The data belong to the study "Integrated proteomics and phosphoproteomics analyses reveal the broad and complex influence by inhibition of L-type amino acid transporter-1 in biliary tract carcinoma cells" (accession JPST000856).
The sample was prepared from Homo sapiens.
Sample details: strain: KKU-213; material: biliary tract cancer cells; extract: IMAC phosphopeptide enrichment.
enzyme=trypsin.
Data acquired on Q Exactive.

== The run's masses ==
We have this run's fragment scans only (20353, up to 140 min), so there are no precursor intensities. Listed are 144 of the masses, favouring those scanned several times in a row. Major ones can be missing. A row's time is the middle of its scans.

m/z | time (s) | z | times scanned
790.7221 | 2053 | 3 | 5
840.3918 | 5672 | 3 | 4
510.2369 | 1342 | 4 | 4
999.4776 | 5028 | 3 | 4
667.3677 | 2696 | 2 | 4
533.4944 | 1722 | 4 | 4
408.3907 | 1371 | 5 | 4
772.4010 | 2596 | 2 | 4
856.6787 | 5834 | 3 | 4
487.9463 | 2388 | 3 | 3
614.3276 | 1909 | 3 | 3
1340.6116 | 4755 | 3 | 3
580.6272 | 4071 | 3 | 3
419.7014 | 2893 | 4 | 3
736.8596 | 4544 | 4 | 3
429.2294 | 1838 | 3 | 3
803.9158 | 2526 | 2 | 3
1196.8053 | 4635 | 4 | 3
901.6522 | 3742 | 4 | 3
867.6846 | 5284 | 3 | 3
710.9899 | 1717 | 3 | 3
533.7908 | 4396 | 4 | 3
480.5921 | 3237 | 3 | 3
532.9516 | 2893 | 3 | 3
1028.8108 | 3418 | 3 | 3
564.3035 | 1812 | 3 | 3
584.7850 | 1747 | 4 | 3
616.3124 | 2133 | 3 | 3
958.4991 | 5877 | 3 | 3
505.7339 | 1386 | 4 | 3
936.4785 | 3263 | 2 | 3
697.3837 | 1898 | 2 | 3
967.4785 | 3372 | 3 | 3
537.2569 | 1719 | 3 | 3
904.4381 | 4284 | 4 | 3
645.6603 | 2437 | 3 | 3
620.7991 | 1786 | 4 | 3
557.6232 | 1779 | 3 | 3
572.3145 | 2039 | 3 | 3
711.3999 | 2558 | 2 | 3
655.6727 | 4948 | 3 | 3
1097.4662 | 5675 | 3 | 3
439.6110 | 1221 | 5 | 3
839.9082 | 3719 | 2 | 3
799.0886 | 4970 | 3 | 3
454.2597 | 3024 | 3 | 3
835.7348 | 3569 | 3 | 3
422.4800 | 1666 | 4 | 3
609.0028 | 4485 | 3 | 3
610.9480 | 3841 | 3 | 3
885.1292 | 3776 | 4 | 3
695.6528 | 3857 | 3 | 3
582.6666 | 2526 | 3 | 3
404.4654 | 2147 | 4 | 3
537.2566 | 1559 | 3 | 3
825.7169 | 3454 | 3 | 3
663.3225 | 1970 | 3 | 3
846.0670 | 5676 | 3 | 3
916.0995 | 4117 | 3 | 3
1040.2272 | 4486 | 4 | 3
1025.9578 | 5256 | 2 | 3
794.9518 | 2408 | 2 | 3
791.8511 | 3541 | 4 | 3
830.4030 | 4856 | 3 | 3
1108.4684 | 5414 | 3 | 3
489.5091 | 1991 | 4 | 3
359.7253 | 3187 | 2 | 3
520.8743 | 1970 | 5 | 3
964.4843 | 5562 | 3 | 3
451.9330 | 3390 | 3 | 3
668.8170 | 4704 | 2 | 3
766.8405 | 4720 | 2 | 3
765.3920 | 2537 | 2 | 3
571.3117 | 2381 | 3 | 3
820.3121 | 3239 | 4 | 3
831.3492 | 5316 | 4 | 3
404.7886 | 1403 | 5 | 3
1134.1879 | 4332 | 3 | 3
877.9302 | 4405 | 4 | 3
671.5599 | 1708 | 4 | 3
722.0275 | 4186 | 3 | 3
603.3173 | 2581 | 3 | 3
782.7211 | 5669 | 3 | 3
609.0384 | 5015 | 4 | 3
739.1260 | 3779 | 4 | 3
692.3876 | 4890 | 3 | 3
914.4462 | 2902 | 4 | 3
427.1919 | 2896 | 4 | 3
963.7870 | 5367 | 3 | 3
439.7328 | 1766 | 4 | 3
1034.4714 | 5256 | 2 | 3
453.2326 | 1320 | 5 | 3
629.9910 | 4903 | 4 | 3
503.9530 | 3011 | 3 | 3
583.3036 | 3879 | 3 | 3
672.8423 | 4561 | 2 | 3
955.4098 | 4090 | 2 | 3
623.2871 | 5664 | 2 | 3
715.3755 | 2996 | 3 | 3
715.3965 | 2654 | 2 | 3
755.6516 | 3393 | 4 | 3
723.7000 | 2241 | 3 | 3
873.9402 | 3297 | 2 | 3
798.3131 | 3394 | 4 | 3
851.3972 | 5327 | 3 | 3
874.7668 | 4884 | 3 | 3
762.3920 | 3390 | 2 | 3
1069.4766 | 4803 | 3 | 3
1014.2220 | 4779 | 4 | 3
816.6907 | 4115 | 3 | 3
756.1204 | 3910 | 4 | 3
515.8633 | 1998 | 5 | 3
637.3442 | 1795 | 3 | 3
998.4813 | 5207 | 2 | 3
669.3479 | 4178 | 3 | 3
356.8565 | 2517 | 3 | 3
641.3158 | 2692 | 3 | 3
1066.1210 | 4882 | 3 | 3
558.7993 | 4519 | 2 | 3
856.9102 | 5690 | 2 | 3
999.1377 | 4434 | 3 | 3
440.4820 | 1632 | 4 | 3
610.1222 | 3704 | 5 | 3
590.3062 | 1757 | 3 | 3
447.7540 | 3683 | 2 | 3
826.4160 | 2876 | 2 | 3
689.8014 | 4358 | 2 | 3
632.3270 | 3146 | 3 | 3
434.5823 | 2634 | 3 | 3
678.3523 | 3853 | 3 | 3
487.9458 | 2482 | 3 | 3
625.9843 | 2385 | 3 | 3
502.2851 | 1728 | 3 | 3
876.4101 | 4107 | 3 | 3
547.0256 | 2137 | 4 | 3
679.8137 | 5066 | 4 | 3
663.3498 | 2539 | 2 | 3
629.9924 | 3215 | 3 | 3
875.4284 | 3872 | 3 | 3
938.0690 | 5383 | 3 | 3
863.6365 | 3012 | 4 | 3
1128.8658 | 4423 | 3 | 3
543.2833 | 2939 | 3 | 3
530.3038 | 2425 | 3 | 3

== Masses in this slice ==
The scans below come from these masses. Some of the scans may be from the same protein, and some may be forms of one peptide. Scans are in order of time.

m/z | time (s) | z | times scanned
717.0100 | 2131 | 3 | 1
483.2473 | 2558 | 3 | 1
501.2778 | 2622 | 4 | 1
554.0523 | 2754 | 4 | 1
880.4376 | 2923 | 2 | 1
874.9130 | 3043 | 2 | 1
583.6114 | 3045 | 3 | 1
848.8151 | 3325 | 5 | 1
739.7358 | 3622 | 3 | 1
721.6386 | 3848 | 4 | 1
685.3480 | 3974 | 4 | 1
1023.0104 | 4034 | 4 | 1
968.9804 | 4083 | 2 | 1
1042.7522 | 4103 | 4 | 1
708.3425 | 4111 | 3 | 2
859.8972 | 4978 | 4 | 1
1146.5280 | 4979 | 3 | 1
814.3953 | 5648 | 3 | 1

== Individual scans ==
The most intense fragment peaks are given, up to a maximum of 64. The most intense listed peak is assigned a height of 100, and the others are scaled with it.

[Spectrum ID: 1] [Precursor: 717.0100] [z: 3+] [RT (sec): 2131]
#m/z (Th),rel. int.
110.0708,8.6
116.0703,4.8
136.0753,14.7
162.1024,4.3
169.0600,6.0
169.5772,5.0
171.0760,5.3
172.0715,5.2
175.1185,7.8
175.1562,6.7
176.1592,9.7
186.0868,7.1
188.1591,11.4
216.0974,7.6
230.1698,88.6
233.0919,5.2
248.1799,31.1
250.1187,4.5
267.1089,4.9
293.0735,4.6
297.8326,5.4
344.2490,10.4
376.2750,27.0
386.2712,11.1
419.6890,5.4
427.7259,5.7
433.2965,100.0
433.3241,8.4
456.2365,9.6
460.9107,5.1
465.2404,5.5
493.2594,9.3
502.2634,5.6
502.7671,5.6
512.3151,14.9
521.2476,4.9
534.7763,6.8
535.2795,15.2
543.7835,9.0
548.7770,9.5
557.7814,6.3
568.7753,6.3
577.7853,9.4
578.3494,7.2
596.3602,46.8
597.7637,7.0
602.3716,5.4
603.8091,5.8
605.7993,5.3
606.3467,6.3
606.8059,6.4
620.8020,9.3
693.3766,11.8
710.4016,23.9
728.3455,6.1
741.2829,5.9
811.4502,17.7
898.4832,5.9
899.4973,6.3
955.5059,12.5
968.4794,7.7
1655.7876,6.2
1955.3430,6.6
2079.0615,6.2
Ranked matches:
1) [TMT6plex]-RGS[Phospho]GGGGGGGGQGSTNYGK[TMT6plex] - 0.99
Ions assigned: imm Y 136.0753; internal GGG 172.0715; internal GQ 186.0868; internal TN 216.0974; cleaved tag 230.1698; y(1) 376.2750; b(1) 386.2712; b(7)++ 419.6890; b(9)-H3PO4++ 427.7259; y(2) 433.2965; b(10)-H3PO4++ 456.2365; b(3)-H3PO4 512.3151; b(12)-H3PO4++ 548.7770; y(3)-H2O 578.3494; y(3) 596.3602; b(12)++ 597.7637; b(14)-H3PO4++ 620.8020; y(4)-NH3 693.3766; y(4) 710.4016; b(16)-H3PO4++ 728.3455; y(5) 811.4502; y(6) 898.4832; y(7) 955.5059; b(11)-H3PO4 968.4794

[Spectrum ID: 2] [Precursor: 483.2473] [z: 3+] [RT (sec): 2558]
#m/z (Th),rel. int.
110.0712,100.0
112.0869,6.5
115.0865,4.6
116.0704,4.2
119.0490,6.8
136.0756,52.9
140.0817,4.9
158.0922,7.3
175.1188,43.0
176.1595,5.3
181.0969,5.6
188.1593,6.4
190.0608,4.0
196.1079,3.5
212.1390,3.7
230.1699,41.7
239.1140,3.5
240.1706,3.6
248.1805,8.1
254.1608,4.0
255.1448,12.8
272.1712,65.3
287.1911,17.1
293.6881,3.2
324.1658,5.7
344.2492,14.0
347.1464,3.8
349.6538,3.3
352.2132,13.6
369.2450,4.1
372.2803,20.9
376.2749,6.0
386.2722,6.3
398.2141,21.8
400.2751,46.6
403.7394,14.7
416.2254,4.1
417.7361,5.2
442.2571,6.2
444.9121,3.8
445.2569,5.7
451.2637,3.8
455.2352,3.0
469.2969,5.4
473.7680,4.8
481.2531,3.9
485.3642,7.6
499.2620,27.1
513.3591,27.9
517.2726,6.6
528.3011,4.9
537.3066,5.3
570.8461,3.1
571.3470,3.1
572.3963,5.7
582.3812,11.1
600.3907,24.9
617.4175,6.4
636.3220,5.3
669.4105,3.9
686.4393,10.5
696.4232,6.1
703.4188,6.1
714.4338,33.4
Ranked matches:
1) [TMT6plex]-GLLSNHTGS[Phospho]PR - 0.85
2) [TMT6plex]-GLLSNHT[Phospho]GSPR - 0.15
The fragments leave the site open.
Ions assigned, taking the likeliest candidate: imm H 110.0712; imm R-NH3 112.0869; y(1)-NH3 158.0922; y(1) 175.1188; cleaved tag 230.1699; internal HT 239.1140; y(2)-H2O 254.1608; y(2)-NH3 255.1448; y(2) 272.1712; b(1) 287.1911; a(2) 372.2803; y(4)-H3PO4 398.2141; b(2) 400.2751; b(6)-NH3++ 417.7361; a(3) 485.3642; y(5)-H3PO4 499.2620; b(3) 513.3591; a(4) 572.3963; b(4)-H2O 582.3812; b(4) 600.3907; y(6)-H3PO4 636.3220; a(5) 686.4393; b(5)-H2O 696.4232; b(5) 714.4338

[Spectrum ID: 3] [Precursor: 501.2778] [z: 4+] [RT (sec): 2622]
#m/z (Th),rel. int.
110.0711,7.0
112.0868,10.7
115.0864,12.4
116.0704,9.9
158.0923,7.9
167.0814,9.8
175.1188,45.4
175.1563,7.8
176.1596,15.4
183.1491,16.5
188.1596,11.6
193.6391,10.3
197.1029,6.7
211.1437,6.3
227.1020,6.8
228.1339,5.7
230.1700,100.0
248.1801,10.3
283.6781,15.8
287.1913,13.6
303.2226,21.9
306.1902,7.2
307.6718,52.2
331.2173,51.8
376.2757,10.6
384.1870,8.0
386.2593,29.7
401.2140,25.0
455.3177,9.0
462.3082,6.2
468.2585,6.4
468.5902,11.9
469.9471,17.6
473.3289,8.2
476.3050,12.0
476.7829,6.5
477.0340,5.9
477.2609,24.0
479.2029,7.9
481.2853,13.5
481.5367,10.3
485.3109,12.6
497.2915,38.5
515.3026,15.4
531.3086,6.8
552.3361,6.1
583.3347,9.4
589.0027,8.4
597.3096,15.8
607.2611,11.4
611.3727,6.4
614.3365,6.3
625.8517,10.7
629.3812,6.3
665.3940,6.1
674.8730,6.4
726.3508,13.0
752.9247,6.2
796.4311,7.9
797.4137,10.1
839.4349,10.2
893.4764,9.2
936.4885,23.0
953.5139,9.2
Ranked matches:
1) [TMT6plex]-TPS[Phospho]PK[TMT6plex]PLEGRPER - 0.98
Ions assigned: imm R-NH3 112.0868; y(1)-NH3 158.0923; y(1) 175.1188; internal PL-CO 183.1491; internal PL 211.1437; internal PE 227.1020; cleaved tag 230.1700; a(1) 303.2226; y(5)++ 307.6718; b(1) 331.2173; y(3)-NH3 384.1870; y(3) 401.2140; internal PK[TMT6plex] 455.3177; y(8)-H2O++ 468.2585; y(10)+++ 469.9471; b(5)-H3PO4++ 476.3050; p-H3PO4++++ 476.7829; p-H3PO4++++ 13C 477.0340; y(8)++ 477.2609; b(3)-H3PO4 497.2915; y(5)-NH3 597.3096; y(5) 614.3365; y(6)-NH3 726.3508; y(7)-NH3 839.4349; y(8)-NH3 936.4885; y(8) 953.5139

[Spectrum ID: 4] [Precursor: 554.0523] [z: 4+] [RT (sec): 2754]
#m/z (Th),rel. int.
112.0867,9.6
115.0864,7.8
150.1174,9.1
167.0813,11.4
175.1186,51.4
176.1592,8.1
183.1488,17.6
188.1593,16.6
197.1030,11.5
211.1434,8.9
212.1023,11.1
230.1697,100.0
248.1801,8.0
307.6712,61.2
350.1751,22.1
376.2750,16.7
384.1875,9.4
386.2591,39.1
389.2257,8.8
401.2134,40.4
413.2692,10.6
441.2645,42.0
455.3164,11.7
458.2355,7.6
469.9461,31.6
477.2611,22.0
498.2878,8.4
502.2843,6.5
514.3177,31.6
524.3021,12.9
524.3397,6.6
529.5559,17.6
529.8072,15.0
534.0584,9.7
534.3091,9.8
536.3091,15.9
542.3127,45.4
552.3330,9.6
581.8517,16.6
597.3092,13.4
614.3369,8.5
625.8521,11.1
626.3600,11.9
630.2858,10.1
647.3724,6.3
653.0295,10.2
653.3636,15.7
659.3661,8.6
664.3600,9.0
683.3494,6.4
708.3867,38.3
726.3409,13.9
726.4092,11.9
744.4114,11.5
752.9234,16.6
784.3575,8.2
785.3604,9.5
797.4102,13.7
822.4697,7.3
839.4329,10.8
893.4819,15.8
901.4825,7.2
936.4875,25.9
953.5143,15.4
Against scan 3, the neutral mass is about 211.10 Da heavier. Shared peaks include that scan's y(1), y(3), y(5), y(5)++, y(8), y(8)++ and y(10)+++. Moved by the same mass: that scan's b(1) to 542.3127 (b(3) here).
Ranked matches:
1) [TMT6plex]-PNTPS[Phospho]PK[TMT6plex]PLEGRPER - 0.95
Ions assigned: imm R-NH3 112.0867; y(1) 175.1186; internal PL-CO 183.1488; internal PL 211.1434; cleaved tag 230.1697; y(5)++ 307.6712; y(3)-NH3 384.1875; y(3) 401.2134; a(2) 413.2692; b(2) 441.2645; internal PK[TMT6plex] 455.3164; y(10)+++ 469.9461; y(8)++ 477.2611; a(3) 514.3177; b(3)-H2O 524.3021; p-H3PO4++++ 529.5559; p-H3PO4++++ 13C 529.8072; b(3) 542.3127; b(7)-H3PO4++ 581.8517; y(5)-NH3 597.3092; y(5) 614.3369; y(9)-NH3++ 647.3724; b(5)-H3PO4 708.3867; y(7)-NH3 839.4329; y(8)-NH3 936.4875; y(8) 953.5143

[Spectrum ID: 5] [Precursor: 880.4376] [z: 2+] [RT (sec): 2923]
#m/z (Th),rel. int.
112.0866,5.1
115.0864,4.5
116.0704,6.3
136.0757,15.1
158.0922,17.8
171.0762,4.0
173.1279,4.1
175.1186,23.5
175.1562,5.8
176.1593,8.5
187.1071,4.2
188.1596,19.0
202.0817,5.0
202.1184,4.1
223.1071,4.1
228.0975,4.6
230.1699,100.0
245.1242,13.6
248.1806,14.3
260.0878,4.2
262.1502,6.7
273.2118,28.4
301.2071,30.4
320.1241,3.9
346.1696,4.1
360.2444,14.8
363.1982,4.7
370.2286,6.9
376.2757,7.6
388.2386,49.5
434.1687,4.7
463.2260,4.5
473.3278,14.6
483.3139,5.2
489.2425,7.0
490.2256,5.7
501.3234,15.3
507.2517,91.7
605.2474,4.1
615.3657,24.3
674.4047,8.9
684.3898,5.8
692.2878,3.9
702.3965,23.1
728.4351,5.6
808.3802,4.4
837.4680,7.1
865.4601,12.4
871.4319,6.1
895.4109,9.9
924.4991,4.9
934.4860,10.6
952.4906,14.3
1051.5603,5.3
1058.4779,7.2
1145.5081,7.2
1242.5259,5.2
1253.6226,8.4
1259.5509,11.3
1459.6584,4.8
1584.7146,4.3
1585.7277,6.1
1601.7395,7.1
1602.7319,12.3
Ranked matches:
1) [TMT6plex]-ASINSYSVSDGSTSR - 0.99
Ions assigned: imm R-NH3 112.0866; imm Y 136.0757; y(1)-NH3 158.0922; y(1) 175.1186; internal SV 187.1071; internal NS 202.0817; cleaved tag 230.1699; y(2)-NH3 245.1242; internal SDG 260.0878; y(2) 262.1502; a(1) 273.2118; b(1) 301.2071; y(3)-NH3 346.1696; a(2) 360.2444; y(3) 363.1982; b(2)-H2O 370.2286; b(2) 388.2386; a(3) 473.3278; b(3)-H2O 483.3139; y(5)-H2O 489.2425; y(5)-NH3 490.2256; b(3) 501.3234; y(5) 507.2517; y(6)-NH3 605.2474; b(4) 615.3657; a(5) 674.4047; b(5)-H2O 684.3898; y(7)-NH3 692.2878; b(5) 702.3965; y(8) 808.3802; a(6) 837.4680; b(6) 865.4601; p-H2O++ 871.4319; y(9) 895.4109; a(7) 924.4991; b(7)-H2O 934.4860; b(7) 952.4906; b(8) 1051.5603; y(10) 1058.4779; y(11) 1145.5081; y(12)-NH3 1242.5259; b(10) 1253.6226; y(12) 1259.5509; y(14) 1459.6584

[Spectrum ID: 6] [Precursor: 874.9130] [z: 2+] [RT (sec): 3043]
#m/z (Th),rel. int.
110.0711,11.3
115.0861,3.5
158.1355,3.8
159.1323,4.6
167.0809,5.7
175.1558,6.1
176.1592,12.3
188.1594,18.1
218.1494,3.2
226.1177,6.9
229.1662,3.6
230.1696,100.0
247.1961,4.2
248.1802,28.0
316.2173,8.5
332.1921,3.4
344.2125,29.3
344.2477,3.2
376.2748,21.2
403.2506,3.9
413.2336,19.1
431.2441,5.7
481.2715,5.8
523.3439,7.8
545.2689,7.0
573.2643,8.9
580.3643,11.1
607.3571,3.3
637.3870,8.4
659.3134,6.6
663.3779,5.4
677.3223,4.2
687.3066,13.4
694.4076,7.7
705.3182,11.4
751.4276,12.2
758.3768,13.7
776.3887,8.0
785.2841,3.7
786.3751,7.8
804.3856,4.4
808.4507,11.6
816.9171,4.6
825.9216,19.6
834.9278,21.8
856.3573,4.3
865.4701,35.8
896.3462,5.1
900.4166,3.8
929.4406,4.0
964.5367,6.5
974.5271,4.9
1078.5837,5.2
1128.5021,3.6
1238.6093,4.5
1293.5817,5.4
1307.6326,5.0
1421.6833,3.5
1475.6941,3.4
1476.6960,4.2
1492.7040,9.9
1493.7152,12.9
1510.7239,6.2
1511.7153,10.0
Ranked matches:
1) [TMT6plex]-NS[Phospho]C[Carbamidomethyl]NVGGGGGGFK[TMT6plex] - 0.99
Ions assigned: cleaved tag 230.1696; a(1) 316.2173; b(1) 344.2125; y(1) 376.2748; b(2)-H3PO4 413.2336; y(2) 523.3439; b(3)-H3PO4 573.2643; y(3) 580.3643; y(4) 637.3870; b(4)-H3PO4 687.3066; y(5) 694.4076; y(6) 751.4276; b(4) 785.2841; b(5)-H3PO4 786.3751; y(7) 808.4507; p-H3PO4++ 825.9216; y(8) 865.4701; b(7)-H3PO4 900.4166; y(9) 964.5367; y(10) 1078.5837; b(11)-H3PO4 1128.5021; y(11) 1238.6093; y(12)-H3PO4 1307.6326

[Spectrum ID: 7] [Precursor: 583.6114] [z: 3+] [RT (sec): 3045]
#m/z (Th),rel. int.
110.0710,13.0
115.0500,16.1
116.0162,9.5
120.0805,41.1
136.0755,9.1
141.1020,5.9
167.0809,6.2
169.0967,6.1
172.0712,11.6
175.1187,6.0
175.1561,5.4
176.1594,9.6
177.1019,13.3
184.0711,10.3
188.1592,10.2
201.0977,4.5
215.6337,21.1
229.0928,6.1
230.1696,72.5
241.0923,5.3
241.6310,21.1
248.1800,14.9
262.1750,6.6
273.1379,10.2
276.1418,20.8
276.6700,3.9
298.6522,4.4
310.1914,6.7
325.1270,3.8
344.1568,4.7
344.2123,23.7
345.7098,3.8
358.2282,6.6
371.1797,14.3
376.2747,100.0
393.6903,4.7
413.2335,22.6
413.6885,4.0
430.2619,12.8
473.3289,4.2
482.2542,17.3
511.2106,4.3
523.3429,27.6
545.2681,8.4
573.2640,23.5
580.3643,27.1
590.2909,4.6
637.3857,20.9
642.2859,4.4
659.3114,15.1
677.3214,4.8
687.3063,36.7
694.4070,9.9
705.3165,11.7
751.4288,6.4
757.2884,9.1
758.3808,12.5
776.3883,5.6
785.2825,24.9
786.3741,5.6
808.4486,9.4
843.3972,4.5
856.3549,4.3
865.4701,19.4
The same neutral mass as scan 6, in a different charge state and at about the same time. The peaks in common include that scan's y(1), y(2), y(3), y(4), y(5), y(6), y(7) and y(8).
Ranked matches:
1) [TMT6plex]-NS[Phospho]C[Carbamidomethyl]NVGGGGGGFK[TMT6plex] - 0.99
Ions assigned: internal GG 115.0500; imm F 120.0805; internal GGG 172.0712; internal GGGG 229.0928; cleaved tag 230.1696; y(2)++ 262.1750; b(1) 344.2123; y(1) 376.2747; b(2)-H3PO4 413.2335; b(2) 511.2106; y(2) 523.3429; b(3)-H3PO4 573.2640; y(3) 580.3643; y(4) 637.3857; b(4)-H3PO4 687.3063; y(5) 694.4070; y(6) 751.4288; a(4) 757.2884; b(4) 785.2825; b(5)-H3PO4 786.3741; y(7) 808.4486; b(6)-H3PO4 843.3972; y(8) 865.4701

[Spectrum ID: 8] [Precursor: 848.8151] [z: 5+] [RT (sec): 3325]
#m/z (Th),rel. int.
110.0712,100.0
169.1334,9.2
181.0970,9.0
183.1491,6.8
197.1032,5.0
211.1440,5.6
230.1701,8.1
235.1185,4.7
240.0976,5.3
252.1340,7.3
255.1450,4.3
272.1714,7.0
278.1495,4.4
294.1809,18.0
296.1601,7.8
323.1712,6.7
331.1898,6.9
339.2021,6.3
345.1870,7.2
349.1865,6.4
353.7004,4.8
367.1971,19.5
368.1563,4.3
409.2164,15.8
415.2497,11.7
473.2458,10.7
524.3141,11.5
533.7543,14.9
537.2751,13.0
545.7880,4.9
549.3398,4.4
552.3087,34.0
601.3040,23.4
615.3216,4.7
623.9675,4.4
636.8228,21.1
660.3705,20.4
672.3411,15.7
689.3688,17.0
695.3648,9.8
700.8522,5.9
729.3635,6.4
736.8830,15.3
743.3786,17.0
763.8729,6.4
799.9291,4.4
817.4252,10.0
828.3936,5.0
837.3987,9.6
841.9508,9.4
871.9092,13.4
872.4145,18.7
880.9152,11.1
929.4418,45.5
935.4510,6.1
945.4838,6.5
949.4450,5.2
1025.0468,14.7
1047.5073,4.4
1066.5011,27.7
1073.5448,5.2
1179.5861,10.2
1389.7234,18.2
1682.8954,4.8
Ranked matches:
1) [TMT6plex]-GQHHQQQQAAGGSESHPVPPTAPLT[Phospho]PLLHGEGASQQPR - 0.99
Ions assigned: imm H 110.0712; internal PL-CO 183.1491; internal PL 211.1440; cleaved tag 230.1701; internal HP 235.1185; y(2)-NH3 255.1450; y(2) 272.1714; internal PPT-H2O 278.1495; internal PVP 294.1809; internal PPT 296.1601; b(4)++ 345.1870; internal PPTA 367.1971; b(5)++ 409.2164; b(2) 415.2497; b(6)++ 473.2458; a(3) 524.3141; y(10)++ 533.7543; b(7)++ 537.2751; b(3) 552.3087; b(8)++ 601.3040; y(5) 615.3216; b(9)++ 636.8228; b(10)++ 672.3411; b(4) 689.3688; y(13)++ 695.3648; b(11)++ 700.8522; b(12)++ 729.3635; y(14)-H3PO4++ 736.8830; y(7) 743.3786; b(13)-H2O++ 763.8729; b(5) 817.4252; b(14)-H2O++ 828.3936; b(14)++ 837.3987; y(16)-H3PO4++ 841.9508; b(15)-H2O++ 871.9092; y(8) 872.4145; b(15)++ 880.9152; y(9) 929.4418; b(6) 945.4838; b(16)++ 949.4450; y(20)-H3PO4++ 1025.0468; b(18)++ 1047.5073; y(10) 1066.5011; b(7) 1073.5448; y(11) 1179.5861; y(13) 1389.7234; y(16)-H3PO4 1682.8954

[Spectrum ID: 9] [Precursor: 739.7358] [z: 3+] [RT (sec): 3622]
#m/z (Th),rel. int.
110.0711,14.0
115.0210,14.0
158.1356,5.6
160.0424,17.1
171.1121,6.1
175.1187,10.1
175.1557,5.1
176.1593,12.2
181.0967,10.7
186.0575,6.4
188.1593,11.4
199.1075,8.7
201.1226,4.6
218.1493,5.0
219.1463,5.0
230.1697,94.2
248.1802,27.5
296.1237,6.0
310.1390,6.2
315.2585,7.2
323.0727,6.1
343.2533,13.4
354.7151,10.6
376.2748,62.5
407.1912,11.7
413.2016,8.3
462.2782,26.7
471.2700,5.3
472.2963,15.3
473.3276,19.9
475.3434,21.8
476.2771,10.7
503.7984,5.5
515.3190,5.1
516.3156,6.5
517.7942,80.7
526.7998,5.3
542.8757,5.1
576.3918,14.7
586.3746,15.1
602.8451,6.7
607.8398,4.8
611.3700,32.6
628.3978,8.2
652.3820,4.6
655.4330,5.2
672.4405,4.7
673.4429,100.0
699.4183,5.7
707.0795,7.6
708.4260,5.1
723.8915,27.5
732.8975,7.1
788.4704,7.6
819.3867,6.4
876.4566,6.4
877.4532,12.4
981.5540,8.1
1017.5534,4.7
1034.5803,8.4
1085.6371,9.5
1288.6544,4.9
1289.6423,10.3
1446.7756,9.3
Ranked matches:
1) [TMT6plex]-LERPPET[Phospho]PTVDPTVK[TMT6plex] - 0.99
Ions assigned: internal PT-CO 171.1121; internal PT-H2O 181.0967; internal PT 199.1075; internal TV 201.1226; cleaved tag 230.1697; a(1) 315.2585; b(1) 343.2533; b(4)-NH3++ 354.7151; y(1) 376.2748; internal PTVD 413.2016; b(2) 472.2963; y(2) 475.3434; b(6)++ 476.2771; b(7)-H3PO4++ 517.7942; y(3) 576.3918; b(3)-NH3 611.3700; b(3) 628.3978; y(4)-H2O 655.4330; y(4) 673.4429; p-H3PO4+++ 707.0795; b(4)-NH3 708.4260; b(11)-H3PO4++ 723.8915; y(5) 788.4704; b(7)-H3PO4 1034.5803; y(8) 1085.6371; b(11)-H3PO4 1446.7756

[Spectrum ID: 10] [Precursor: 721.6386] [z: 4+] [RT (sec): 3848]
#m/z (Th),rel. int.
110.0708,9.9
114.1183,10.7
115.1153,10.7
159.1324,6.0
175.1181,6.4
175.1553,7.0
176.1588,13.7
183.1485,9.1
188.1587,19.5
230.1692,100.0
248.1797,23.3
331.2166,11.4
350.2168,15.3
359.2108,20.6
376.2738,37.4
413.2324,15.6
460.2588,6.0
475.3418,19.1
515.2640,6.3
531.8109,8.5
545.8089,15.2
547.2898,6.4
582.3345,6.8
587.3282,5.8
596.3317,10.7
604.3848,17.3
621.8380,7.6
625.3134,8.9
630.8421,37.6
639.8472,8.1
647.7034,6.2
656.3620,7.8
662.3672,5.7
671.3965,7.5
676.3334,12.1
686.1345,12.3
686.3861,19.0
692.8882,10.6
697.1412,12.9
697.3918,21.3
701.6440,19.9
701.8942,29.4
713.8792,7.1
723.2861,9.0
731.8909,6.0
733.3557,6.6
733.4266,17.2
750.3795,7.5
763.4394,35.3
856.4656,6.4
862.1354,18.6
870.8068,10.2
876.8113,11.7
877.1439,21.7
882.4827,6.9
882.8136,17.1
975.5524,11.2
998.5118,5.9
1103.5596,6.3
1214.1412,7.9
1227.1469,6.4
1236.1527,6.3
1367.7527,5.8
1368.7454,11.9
Ranked matches:
1) [TMT6plex]-ETSEGK[TMT6plex]TS[Phospho]PSPIRIEEEVK[TMT6plex] - 0.90
2) [TMT6plex]-ETSEGK[TMT6plex]T[Phospho]SPSPIRIEEEVK[TMT6plex] - 0.05
The fragments leave the site open.
Ions assigned, taking the likeliest candidate: cleaved tag 230.1692; a(1) 331.2166; b(1) 359.2108; y(1) 376.2738; b(2) 460.2588; y(2) 475.3418; b(6)++ 545.8089; b(3) 547.2898; b(7)-H2O++ 587.3282; b(7)++ 596.3317; y(3) 604.3848; b(8)-H3PO4++ 630.8421; y(9)++ 671.3965; b(4) 676.3334; p-H3PO4++++ 697.1412; p-H3PO4++++ 13C 697.3918; b(5) 733.3557; y(4) 733.4266; y(11)++ 763.4394; y(6) 975.5524

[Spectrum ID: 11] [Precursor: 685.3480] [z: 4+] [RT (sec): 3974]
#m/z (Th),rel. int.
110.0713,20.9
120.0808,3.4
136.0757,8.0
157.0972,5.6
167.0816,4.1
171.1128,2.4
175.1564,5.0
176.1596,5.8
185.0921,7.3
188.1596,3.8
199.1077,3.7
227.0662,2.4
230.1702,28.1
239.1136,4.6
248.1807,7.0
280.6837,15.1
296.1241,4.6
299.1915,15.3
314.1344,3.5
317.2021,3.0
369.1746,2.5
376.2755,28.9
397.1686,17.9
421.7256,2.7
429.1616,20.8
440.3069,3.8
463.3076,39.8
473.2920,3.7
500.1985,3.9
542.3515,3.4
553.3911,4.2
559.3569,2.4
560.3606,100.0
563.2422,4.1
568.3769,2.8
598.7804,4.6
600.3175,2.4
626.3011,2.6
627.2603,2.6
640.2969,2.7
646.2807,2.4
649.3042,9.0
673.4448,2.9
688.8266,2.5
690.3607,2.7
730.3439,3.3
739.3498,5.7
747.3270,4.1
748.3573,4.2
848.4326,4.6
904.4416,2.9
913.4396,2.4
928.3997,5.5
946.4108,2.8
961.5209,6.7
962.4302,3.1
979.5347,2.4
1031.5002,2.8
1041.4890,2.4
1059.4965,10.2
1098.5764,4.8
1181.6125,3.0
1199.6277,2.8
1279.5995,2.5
Ranked matches:
1) [TMT6plex]-S[Phospho]PSTTYLHTPTPSEDAAIPSK[TMT6plex] - 0.95
Ions assigned: imm H 110.0713; imm Y 136.0757; internal PS-CO 157.0972; internal PS-H2O 167.0816; internal TP-CO 171.1128; internal PS 185.0921; internal TP 199.1077; cleaved tag 230.1702; internal HT 239.1136; y(3)++ 280.6837; internal PSE-H2O 296.1241; internal PSE 314.1344; a(1) 369.1746; y(1) 376.2755; b(1) 397.1686; internal PSED 429.1616; y(2) 463.3076; internal PSEDA 500.1985; y(3)-H2O 542.3515; y(3) 560.3606; b(3)-H2O 563.2422; b(8)++ 598.7804; b(9)-H3PO4++ 600.3175; internal PTPSED 627.2603; b(9)-H2O++ 640.2969; b(9)++ 649.3042; y(4) 673.4448; b(10)-H2O++ 688.8266; b(11)-H2O++ 739.3498; b(11)++ 748.3573; b(6)-H3PO4 848.4326; b(15)-H3PO4++ 913.4396; b(6)-H2O 928.3997; b(6) 946.4108; b(7)-H3PO4 961.5209; b(15)++ 962.4302; a(7) 1031.5002; b(7)-H2O 1041.4890; b(7) 1059.4965; b(8)-H3PO4 1098.5764; b(9)-H3PO4 1199.6277; b(9)-H2O 1279.5995

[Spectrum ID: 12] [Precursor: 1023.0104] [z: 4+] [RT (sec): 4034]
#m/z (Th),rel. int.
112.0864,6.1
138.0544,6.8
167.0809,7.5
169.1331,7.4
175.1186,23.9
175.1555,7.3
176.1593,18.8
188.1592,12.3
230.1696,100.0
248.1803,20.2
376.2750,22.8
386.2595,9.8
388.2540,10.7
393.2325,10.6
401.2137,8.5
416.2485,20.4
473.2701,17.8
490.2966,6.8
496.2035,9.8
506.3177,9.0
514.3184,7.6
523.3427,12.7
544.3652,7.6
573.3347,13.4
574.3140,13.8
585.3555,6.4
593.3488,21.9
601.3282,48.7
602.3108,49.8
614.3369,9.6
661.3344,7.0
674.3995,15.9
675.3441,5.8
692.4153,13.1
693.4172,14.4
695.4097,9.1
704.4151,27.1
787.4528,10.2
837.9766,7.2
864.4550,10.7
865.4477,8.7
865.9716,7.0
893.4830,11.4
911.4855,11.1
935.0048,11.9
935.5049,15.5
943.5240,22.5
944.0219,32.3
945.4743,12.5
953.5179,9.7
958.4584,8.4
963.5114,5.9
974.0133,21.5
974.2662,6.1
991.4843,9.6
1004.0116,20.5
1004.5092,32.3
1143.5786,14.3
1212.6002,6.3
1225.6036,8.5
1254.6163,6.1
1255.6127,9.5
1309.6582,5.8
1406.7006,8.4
Ranked matches:
1) [TMT6plex]-WGQPPS[Phospho]PTPVPRPPDADPNTPS[Phospho]PK[TMT6plex]PLEGRPER selected as M+1 - 0.45
2) [TMT6plex]-WGQPPSPT[Phospho]PVPRPPDADPNTPS[Phospho]PK[TMT6plex]PLEGRPER selected as M+1 - 0.40
The fragments leave the site open.
Ions assigned, taking the likeliest candidate: imm R-NH3 112.0864; y(1) 175.1186; cleaved tag 230.1696; a(1) 388.2540; y(3) 401.2137; b(1) 416.2485; b(2) 473.2701; internal PPDAD 496.2035; a(3) 573.3347; b(3) 601.3282; y(5) 614.3369; y(10)-H2O++ 695.4097; y(10)++ 704.4151; y(12)-H3PO4++ 787.4528; y(13)-H3PO4++ 837.9766; b(6)-H3PO4 864.4550; y(8)-H2O 935.5049; y(15)-H3PO4++ 943.5240; y(15)-H3PO4++ 13C 944.0219; y(8) 953.5179; b(17)-H3PO4++ 1004.0116; b(17)-H3PO4++ 13C 1004.5092; y(21)-NH3++ 1309.6582

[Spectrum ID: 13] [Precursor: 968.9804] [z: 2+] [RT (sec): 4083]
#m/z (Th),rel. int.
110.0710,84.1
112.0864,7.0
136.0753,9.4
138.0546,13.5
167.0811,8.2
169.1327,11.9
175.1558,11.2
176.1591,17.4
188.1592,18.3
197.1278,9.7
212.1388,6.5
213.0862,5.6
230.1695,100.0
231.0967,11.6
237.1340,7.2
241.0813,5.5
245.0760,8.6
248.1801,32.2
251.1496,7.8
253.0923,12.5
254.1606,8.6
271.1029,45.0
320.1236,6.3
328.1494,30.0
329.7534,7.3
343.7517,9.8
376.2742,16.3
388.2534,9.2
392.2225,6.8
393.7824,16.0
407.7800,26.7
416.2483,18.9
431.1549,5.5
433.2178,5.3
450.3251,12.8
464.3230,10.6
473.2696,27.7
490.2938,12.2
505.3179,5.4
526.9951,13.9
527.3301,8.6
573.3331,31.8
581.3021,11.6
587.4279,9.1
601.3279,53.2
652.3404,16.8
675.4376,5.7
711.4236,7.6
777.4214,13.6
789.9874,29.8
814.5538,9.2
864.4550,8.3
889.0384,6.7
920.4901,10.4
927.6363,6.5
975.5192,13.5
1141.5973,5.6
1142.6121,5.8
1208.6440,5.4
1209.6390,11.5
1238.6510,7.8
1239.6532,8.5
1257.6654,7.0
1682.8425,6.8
Ranked matches:
1) [TMT6plex]-WGQPPS[Phospho]PTPVPRPPD - 0.98
Ions assigned: imm R-NH3 112.0864; y(2)-H2O 213.0862; cleaved tag 230.1695; y(2) 231.0967; y(3) 328.1494; a(1) 388.2534; b(1) 416.2483; b(2) 473.2696; a(3) 573.3331; y(5) 581.3021; b(3) 601.3279; y(7) 777.4214; b(6)-H3PO4 864.4550; y(9) 975.5192; y(11)-H3PO4 1141.5973; y(12)-H3PO4 1238.6510; y(12)-H3PO4 13C 1239.6532

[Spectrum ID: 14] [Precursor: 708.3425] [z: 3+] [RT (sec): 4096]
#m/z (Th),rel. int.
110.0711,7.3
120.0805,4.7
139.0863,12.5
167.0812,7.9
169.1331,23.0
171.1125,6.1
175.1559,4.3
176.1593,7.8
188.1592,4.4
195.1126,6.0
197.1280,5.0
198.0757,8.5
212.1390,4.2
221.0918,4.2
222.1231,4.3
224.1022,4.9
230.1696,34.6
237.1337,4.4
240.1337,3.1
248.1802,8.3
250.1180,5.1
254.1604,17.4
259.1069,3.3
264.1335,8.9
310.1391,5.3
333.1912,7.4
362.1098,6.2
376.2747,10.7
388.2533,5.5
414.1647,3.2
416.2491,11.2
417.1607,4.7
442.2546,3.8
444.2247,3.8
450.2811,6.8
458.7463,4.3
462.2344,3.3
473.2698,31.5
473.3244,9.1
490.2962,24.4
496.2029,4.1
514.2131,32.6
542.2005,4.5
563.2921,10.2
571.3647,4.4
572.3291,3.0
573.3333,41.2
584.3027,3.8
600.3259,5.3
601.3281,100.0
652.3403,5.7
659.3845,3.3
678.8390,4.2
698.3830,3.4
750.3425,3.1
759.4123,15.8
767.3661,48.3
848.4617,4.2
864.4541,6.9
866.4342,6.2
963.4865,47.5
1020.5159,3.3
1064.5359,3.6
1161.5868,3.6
Relative to scan 13, this peptide measures about 186.06 Da heavier. Recurring here: scan 13's b(1), b(2) and b(3). Shifted by that mass: that scan's y(2) to 417.1607 (y(4) here), y(3) to 514.2131 (y(5) here), y(5) to 767.3661 (y(7) here), y(7) to 963.4865 (y(9) here), y(9) to 1161.5868 (y(11) here).
Ranked matches:
1) [TMT6plex]-WGQPPS[Phospho]PTPVPRPPDAD - 0.98
Ions assigned: internal PV-CO 169.1331; internal PP 195.1126; internal PV 197.1280; cleaved tag 230.1696; internal PR 254.1604; internal PPD 310.1391; internal PPS[Phospho] 362.1098; a(1) 388.2533; b(1) 416.2491; y(4) 417.1607; internal PVPR 450.2811; b(2) 473.2698; y(5)-H2O 496.2029; y(5) 514.2131; internal PRPPD 563.2921; a(3) 573.3333; b(3)-NH3 584.3027; b(3) 601.3281; b(4) 698.3830; y(7)-NH3 750.3425; y(7) 767.3661; b(6)-H3PO4 864.4541; y(8) 866.4342; y(9) 963.4865; y(10) 1064.5359; y(11) 1161.5868

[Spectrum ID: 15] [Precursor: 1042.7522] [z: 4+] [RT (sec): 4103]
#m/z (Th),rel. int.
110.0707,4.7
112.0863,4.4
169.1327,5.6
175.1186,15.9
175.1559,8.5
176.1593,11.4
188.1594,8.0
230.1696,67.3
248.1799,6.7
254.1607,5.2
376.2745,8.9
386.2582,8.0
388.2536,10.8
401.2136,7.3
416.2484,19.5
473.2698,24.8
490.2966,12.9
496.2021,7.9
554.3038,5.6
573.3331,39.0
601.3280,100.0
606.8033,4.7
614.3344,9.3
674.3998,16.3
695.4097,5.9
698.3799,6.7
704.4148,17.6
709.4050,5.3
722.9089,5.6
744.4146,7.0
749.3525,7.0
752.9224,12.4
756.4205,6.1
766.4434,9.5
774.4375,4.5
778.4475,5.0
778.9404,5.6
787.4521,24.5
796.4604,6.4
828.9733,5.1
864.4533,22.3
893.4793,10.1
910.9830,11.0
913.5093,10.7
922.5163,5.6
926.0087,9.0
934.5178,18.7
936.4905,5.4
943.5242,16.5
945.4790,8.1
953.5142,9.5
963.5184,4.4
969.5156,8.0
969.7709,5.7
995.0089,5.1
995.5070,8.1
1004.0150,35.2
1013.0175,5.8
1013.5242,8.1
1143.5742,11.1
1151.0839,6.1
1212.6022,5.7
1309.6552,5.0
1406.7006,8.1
Compared with scan 4, this peptide measures about 1954.80 Da heavier. The peaks in common include scan 4's y(1), y(3), y(5) and y(8).
Ranked matches:
1) [TMT6plex]-WGQPPS[Phospho]PTPVPRPPDADPNT[Phospho]PS[Phospho]PK[TMT6plex]PLEGRPER - 0.60
2) [TMT6plex]-WGQPPS[Phospho]PT[Phospho]PVPRPPDADPNTPS[Phospho]PK[TMT6plex]PLEGRPER - 0.20
3) [TMT6plex]-WGQPPSPT[Phospho]PVPRPPDADPNT[Phospho]PS[Phospho]PK[TMT6plex]PLEGRPER - 0.10
The fragments leave the site open.
Ions assigned, taking the likeliest candidate: imm R-NH3 112.0863; y(1) 175.1186; cleaved tag 230.1696; internal PR 254.1607; a(1) 388.2536; y(3) 401.2136; b(1) 416.2484; b(2) 473.2698; internal PPDAD 496.2021; a(3) 573.3331; b(3) 601.3280; y(5) 614.3344; y(10)-H2O++ 695.4097; b(4) 698.3799; y(10)++ 704.4148; b(12)-H3PO4++ 756.4205; y(12)-H3PO4++ 787.4521; b(6)-H3PO4 864.4533; b(15)-H3PO4++ 910.9830; y(8)-NH3 936.4905; y(8) 953.5142; b(17)-H3PO4++ 1004.0150

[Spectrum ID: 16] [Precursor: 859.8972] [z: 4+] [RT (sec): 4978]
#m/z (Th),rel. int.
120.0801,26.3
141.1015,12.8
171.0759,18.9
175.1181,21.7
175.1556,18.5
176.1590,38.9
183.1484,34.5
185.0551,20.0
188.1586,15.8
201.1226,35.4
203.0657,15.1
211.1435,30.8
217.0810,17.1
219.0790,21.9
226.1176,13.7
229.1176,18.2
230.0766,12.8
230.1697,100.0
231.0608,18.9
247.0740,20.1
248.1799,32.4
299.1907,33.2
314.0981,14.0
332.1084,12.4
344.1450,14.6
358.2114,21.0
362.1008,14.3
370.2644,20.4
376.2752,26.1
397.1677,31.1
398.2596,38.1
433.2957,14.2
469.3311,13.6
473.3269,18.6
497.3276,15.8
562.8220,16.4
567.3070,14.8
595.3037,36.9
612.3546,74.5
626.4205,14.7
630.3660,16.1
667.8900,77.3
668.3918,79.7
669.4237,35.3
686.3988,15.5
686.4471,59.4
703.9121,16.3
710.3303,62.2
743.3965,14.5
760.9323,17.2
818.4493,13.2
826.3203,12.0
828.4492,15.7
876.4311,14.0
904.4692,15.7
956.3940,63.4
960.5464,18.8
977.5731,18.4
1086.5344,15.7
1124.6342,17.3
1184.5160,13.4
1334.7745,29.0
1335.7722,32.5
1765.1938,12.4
Ranked matches:
1) [TMT6plex]-S[Phospho]VVDMDLDDTDDGDDNAPLFYQPGK[TMT6plex]R - 0.90
Ions assigned: imm F 120.0801; y(1) 175.1181; internal PL-CO 183.1484; internal DL-CO 201.1226; internal DD-CO 203.0657; internal PL 211.1435; internal DT 217.0810; internal DM-CO 219.0790; internal QP 226.1176; internal DL 229.1176; internal DN 230.0766; cleaved tag 230.1697; internal DD 231.0608; internal DM 247.0740; internal DDT-H2O 314.0981; internal DDT 332.1084; internal DLD 344.1450; internal PLF 358.2114; internal DMD 362.1008; b(1) 397.1677; b(2)-H3PO4 398.2596; b(3)-H3PO4 497.3276; y(7)++ 562.8220; a(3) 567.3070; b(3) 595.3037; b(4)-H3PO4 612.3546; y(9)++ 667.8900; y(9)++ 13C 668.3918; y(4)-NH3 669.4237; y(4) 686.4471; b(4) 710.3303; b(5)-H3PO4 743.3965; b(6) 956.3940; y(6)-NH3 960.5464; y(6) 977.5731; b(8)-H3PO4 1086.5344; y(7) 1124.6342; b(8) 1184.5160; y(9) 1334.7745; y(9) 13C 1335.7722

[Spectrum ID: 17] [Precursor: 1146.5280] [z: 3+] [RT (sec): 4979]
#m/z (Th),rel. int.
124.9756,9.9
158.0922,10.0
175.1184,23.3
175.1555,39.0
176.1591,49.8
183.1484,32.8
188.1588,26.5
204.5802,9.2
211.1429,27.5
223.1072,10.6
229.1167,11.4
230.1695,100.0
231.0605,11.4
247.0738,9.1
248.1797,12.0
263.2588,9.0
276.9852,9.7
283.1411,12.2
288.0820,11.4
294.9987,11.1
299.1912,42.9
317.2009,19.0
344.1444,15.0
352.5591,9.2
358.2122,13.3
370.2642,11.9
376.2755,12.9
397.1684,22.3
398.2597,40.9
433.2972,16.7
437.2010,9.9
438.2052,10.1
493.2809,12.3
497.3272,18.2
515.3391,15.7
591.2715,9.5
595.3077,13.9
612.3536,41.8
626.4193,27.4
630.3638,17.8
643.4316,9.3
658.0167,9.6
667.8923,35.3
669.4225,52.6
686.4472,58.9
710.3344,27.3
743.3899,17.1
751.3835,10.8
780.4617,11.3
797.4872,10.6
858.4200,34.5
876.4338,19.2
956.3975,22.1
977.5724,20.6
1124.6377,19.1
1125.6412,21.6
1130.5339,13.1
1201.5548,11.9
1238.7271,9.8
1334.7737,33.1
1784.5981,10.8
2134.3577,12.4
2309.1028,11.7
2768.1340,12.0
Ranked matches:
1) [TMT6plex]-S[Phospho]VVDMDLDDTDDGDDNAPLFYQPGK[TMT6plex]R selected as M+1 - 0.80
2) [TMT6plex]-S[Phospho]VVDMDLDDTDDGDDN[Deamidated]APLFYQPGK[TMT6plex]R - 0.05
Either deamidation, or the instrument picked a heavier isotope.
Ions assigned, taking the likeliest candidate: y(1)-NH3 158.0922; y(1) 175.1184; cleaved tag 230.1695; internal NAP 283.1411; internal DDG 288.0820; internal DLD 344.1444; internal PLF 358.2122; b(1) 397.1684; b(2)-H3PO4 398.2597; b(3)-H3PO4 497.3272; b(3) 595.3077; b(4)-H3PO4 612.3536; y(9)++ 667.8923; y(4)-NH3 669.4225; y(4) 686.4472; b(4) 710.3344; b(5)-H3PO4 743.3899; y(5)-NH3 797.4872; b(6)-H3PO4 858.4200; b(6) 956.3975; y(6) 977.5724; y(7) 1124.6377; y(7) 13C 1125.6412; b(9)-H3PO4 1201.5548; y(9) 1334.7737

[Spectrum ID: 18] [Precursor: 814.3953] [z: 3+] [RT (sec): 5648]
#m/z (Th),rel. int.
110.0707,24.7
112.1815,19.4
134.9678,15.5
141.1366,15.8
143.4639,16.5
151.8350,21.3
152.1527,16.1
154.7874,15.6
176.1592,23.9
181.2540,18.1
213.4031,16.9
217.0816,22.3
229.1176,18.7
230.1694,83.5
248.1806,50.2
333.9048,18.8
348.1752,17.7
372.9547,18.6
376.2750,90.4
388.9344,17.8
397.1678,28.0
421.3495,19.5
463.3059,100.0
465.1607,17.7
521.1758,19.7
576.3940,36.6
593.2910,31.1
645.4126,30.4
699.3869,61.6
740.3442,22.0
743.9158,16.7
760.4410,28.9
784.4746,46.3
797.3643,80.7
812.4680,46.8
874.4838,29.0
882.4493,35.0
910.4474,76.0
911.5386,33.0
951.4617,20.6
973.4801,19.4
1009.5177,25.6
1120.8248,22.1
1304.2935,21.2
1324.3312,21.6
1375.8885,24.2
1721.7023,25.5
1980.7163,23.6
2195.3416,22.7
Ranked matches:
1) [TMT6plex]-S[Phospho]LTEGLVLDTMNDS[Phospho]LSK[TMT6plex] - 0.90
2) [TMT6plex]-SLT[Phospho]EGLVLDTMNDS[Phospho]LSK[TMT6plex] - 0.10
The fragments leave the site open.
Ions assigned, taking the likeliest candidate: internal DT 217.0816; internal LD 229.1176; cleaved tag 230.1694; y(1) 376.2750; b(1) 397.1678; y(2) 463.3059; y(3) 576.3940; b(3)-H2O 593.2910; y(4)-H3PO4 645.4126; b(5)-H3PO4 699.3869; b(4) 740.3442; y(5)-H3PO4 760.4410; b(5) 797.3643; b(6)-H3PO4 812.4680; y(6)-H3PO4 874.4838; a(6) 882.4493; b(6) 910.4474; b(7)-H3PO4 911.5386; b(7) 1009.5177

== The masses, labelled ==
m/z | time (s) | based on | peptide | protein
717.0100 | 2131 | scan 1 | [TMT6plex]-RGS[Phospho]GGGGGGGGQGSTNYGK[TMT6plex] | HNRNPAB
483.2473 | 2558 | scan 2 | [TMT6plex]-GLLSNHTGS[Phospho]PR (site uncertain) | CHAF1A
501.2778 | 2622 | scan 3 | [TMT6plex]-TPS[Phospho]PK[TMT6plex]PLEGRPER | CHD4
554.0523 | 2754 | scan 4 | [TMT6plex]-PNTPS[Phospho]PK[TMT6plex]PLEGRPER | CHD4
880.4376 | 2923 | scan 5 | [TMT6plex]-ASINSYSVSDGSTSR | CHD4
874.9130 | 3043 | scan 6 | [TMT6plex]-NS[Phospho]C[Carbamidomethyl]NVGGGGGGFK[TMT6plex] | MEPCE
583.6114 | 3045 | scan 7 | [TMT6plex]-NS[Phospho]C[Carbamidomethyl]NVGGGGGGFK[TMT6plex] | MEPCE
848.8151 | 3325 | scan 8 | [TMT6plex]-GQHHQQQQAAGGSESHPVPPTAPLT[Phospho]PLLHGEGASQQPR | MEPCE
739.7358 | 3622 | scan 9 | [TMT6plex]-LERPPET[Phospho]PTVDPTVK[TMT6plex] | CHD4
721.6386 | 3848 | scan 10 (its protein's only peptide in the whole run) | [TMT6plex]-ETSEGK[TMT6plex]TS[Phospho]PSPIRIEEEVK[TMT6plex] (site uncertain) | KAT6B (rests on one peptide)
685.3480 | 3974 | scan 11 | [TMT6plex]-S[Phospho]PSTTYLHTPTPSEDAAIPSK[TMT6plex] | CHAF1A
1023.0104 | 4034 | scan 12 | [TMT6plex]-WGQPPS[Phospho]PTPVPRPPDADPNTPS[Phospho]PK[TMT6plex]PLEGRPER selected as M+1 (site uncertain) | CHD4
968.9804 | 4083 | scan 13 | [TMT6plex]-WGQPPS[Phospho]PTPVPRPPD | CHD4
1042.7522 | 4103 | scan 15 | [TMT6plex]-WGQPPS[Phospho]PTPVPRPPDADPNT[Phospho]PS[Phospho]PK[TMT6plex]PLEGRPER (site uncertain) | CHD4
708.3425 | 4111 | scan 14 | [TMT6plex]-WGQPPS[Phospho]PTPVPRPPDAD | CHD4
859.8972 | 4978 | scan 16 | [TMT6plex]-S[Phospho]VVDMDLDDTDDGDDNAPLFYQPGK[TMT6plex]R | UBR5
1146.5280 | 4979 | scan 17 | [TMT6plex]-S[Phospho]VVDMDLDDTDDGDDNAPLFYQPGK[TMT6plex]R selected as M+1 (uncertain) | UBR5
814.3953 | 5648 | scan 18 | [TMT6plex]-S[Phospho]LTEGLVLDTMNDS[Phospho]LSK[TMT6plex] (site uncertain) | FOXM1

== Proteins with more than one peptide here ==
- Scans 2 and 11: 2 peptides of Chromatin assembly factor 1 subunit A (CHAF1A, Q13111). These scans cover residues 764-795 of its 956 residues.
- Scans 3, 4, 5, 9, 12, 13, 14 and 15: 7 peptides of Chromodomain-helicase-DNA-binding protein 4 (CHD4, Q14839). These scans cover residues 324-338, 510-541 and 697-711 of its 1912 residues.
- Scans 6, 7 and 8: 2 peptides of 7SK snRNA methylphosphate capping enzyme (MEPCE, Q7L2J0). These scans cover residues 151-163 and 267-304 of its 689 residues.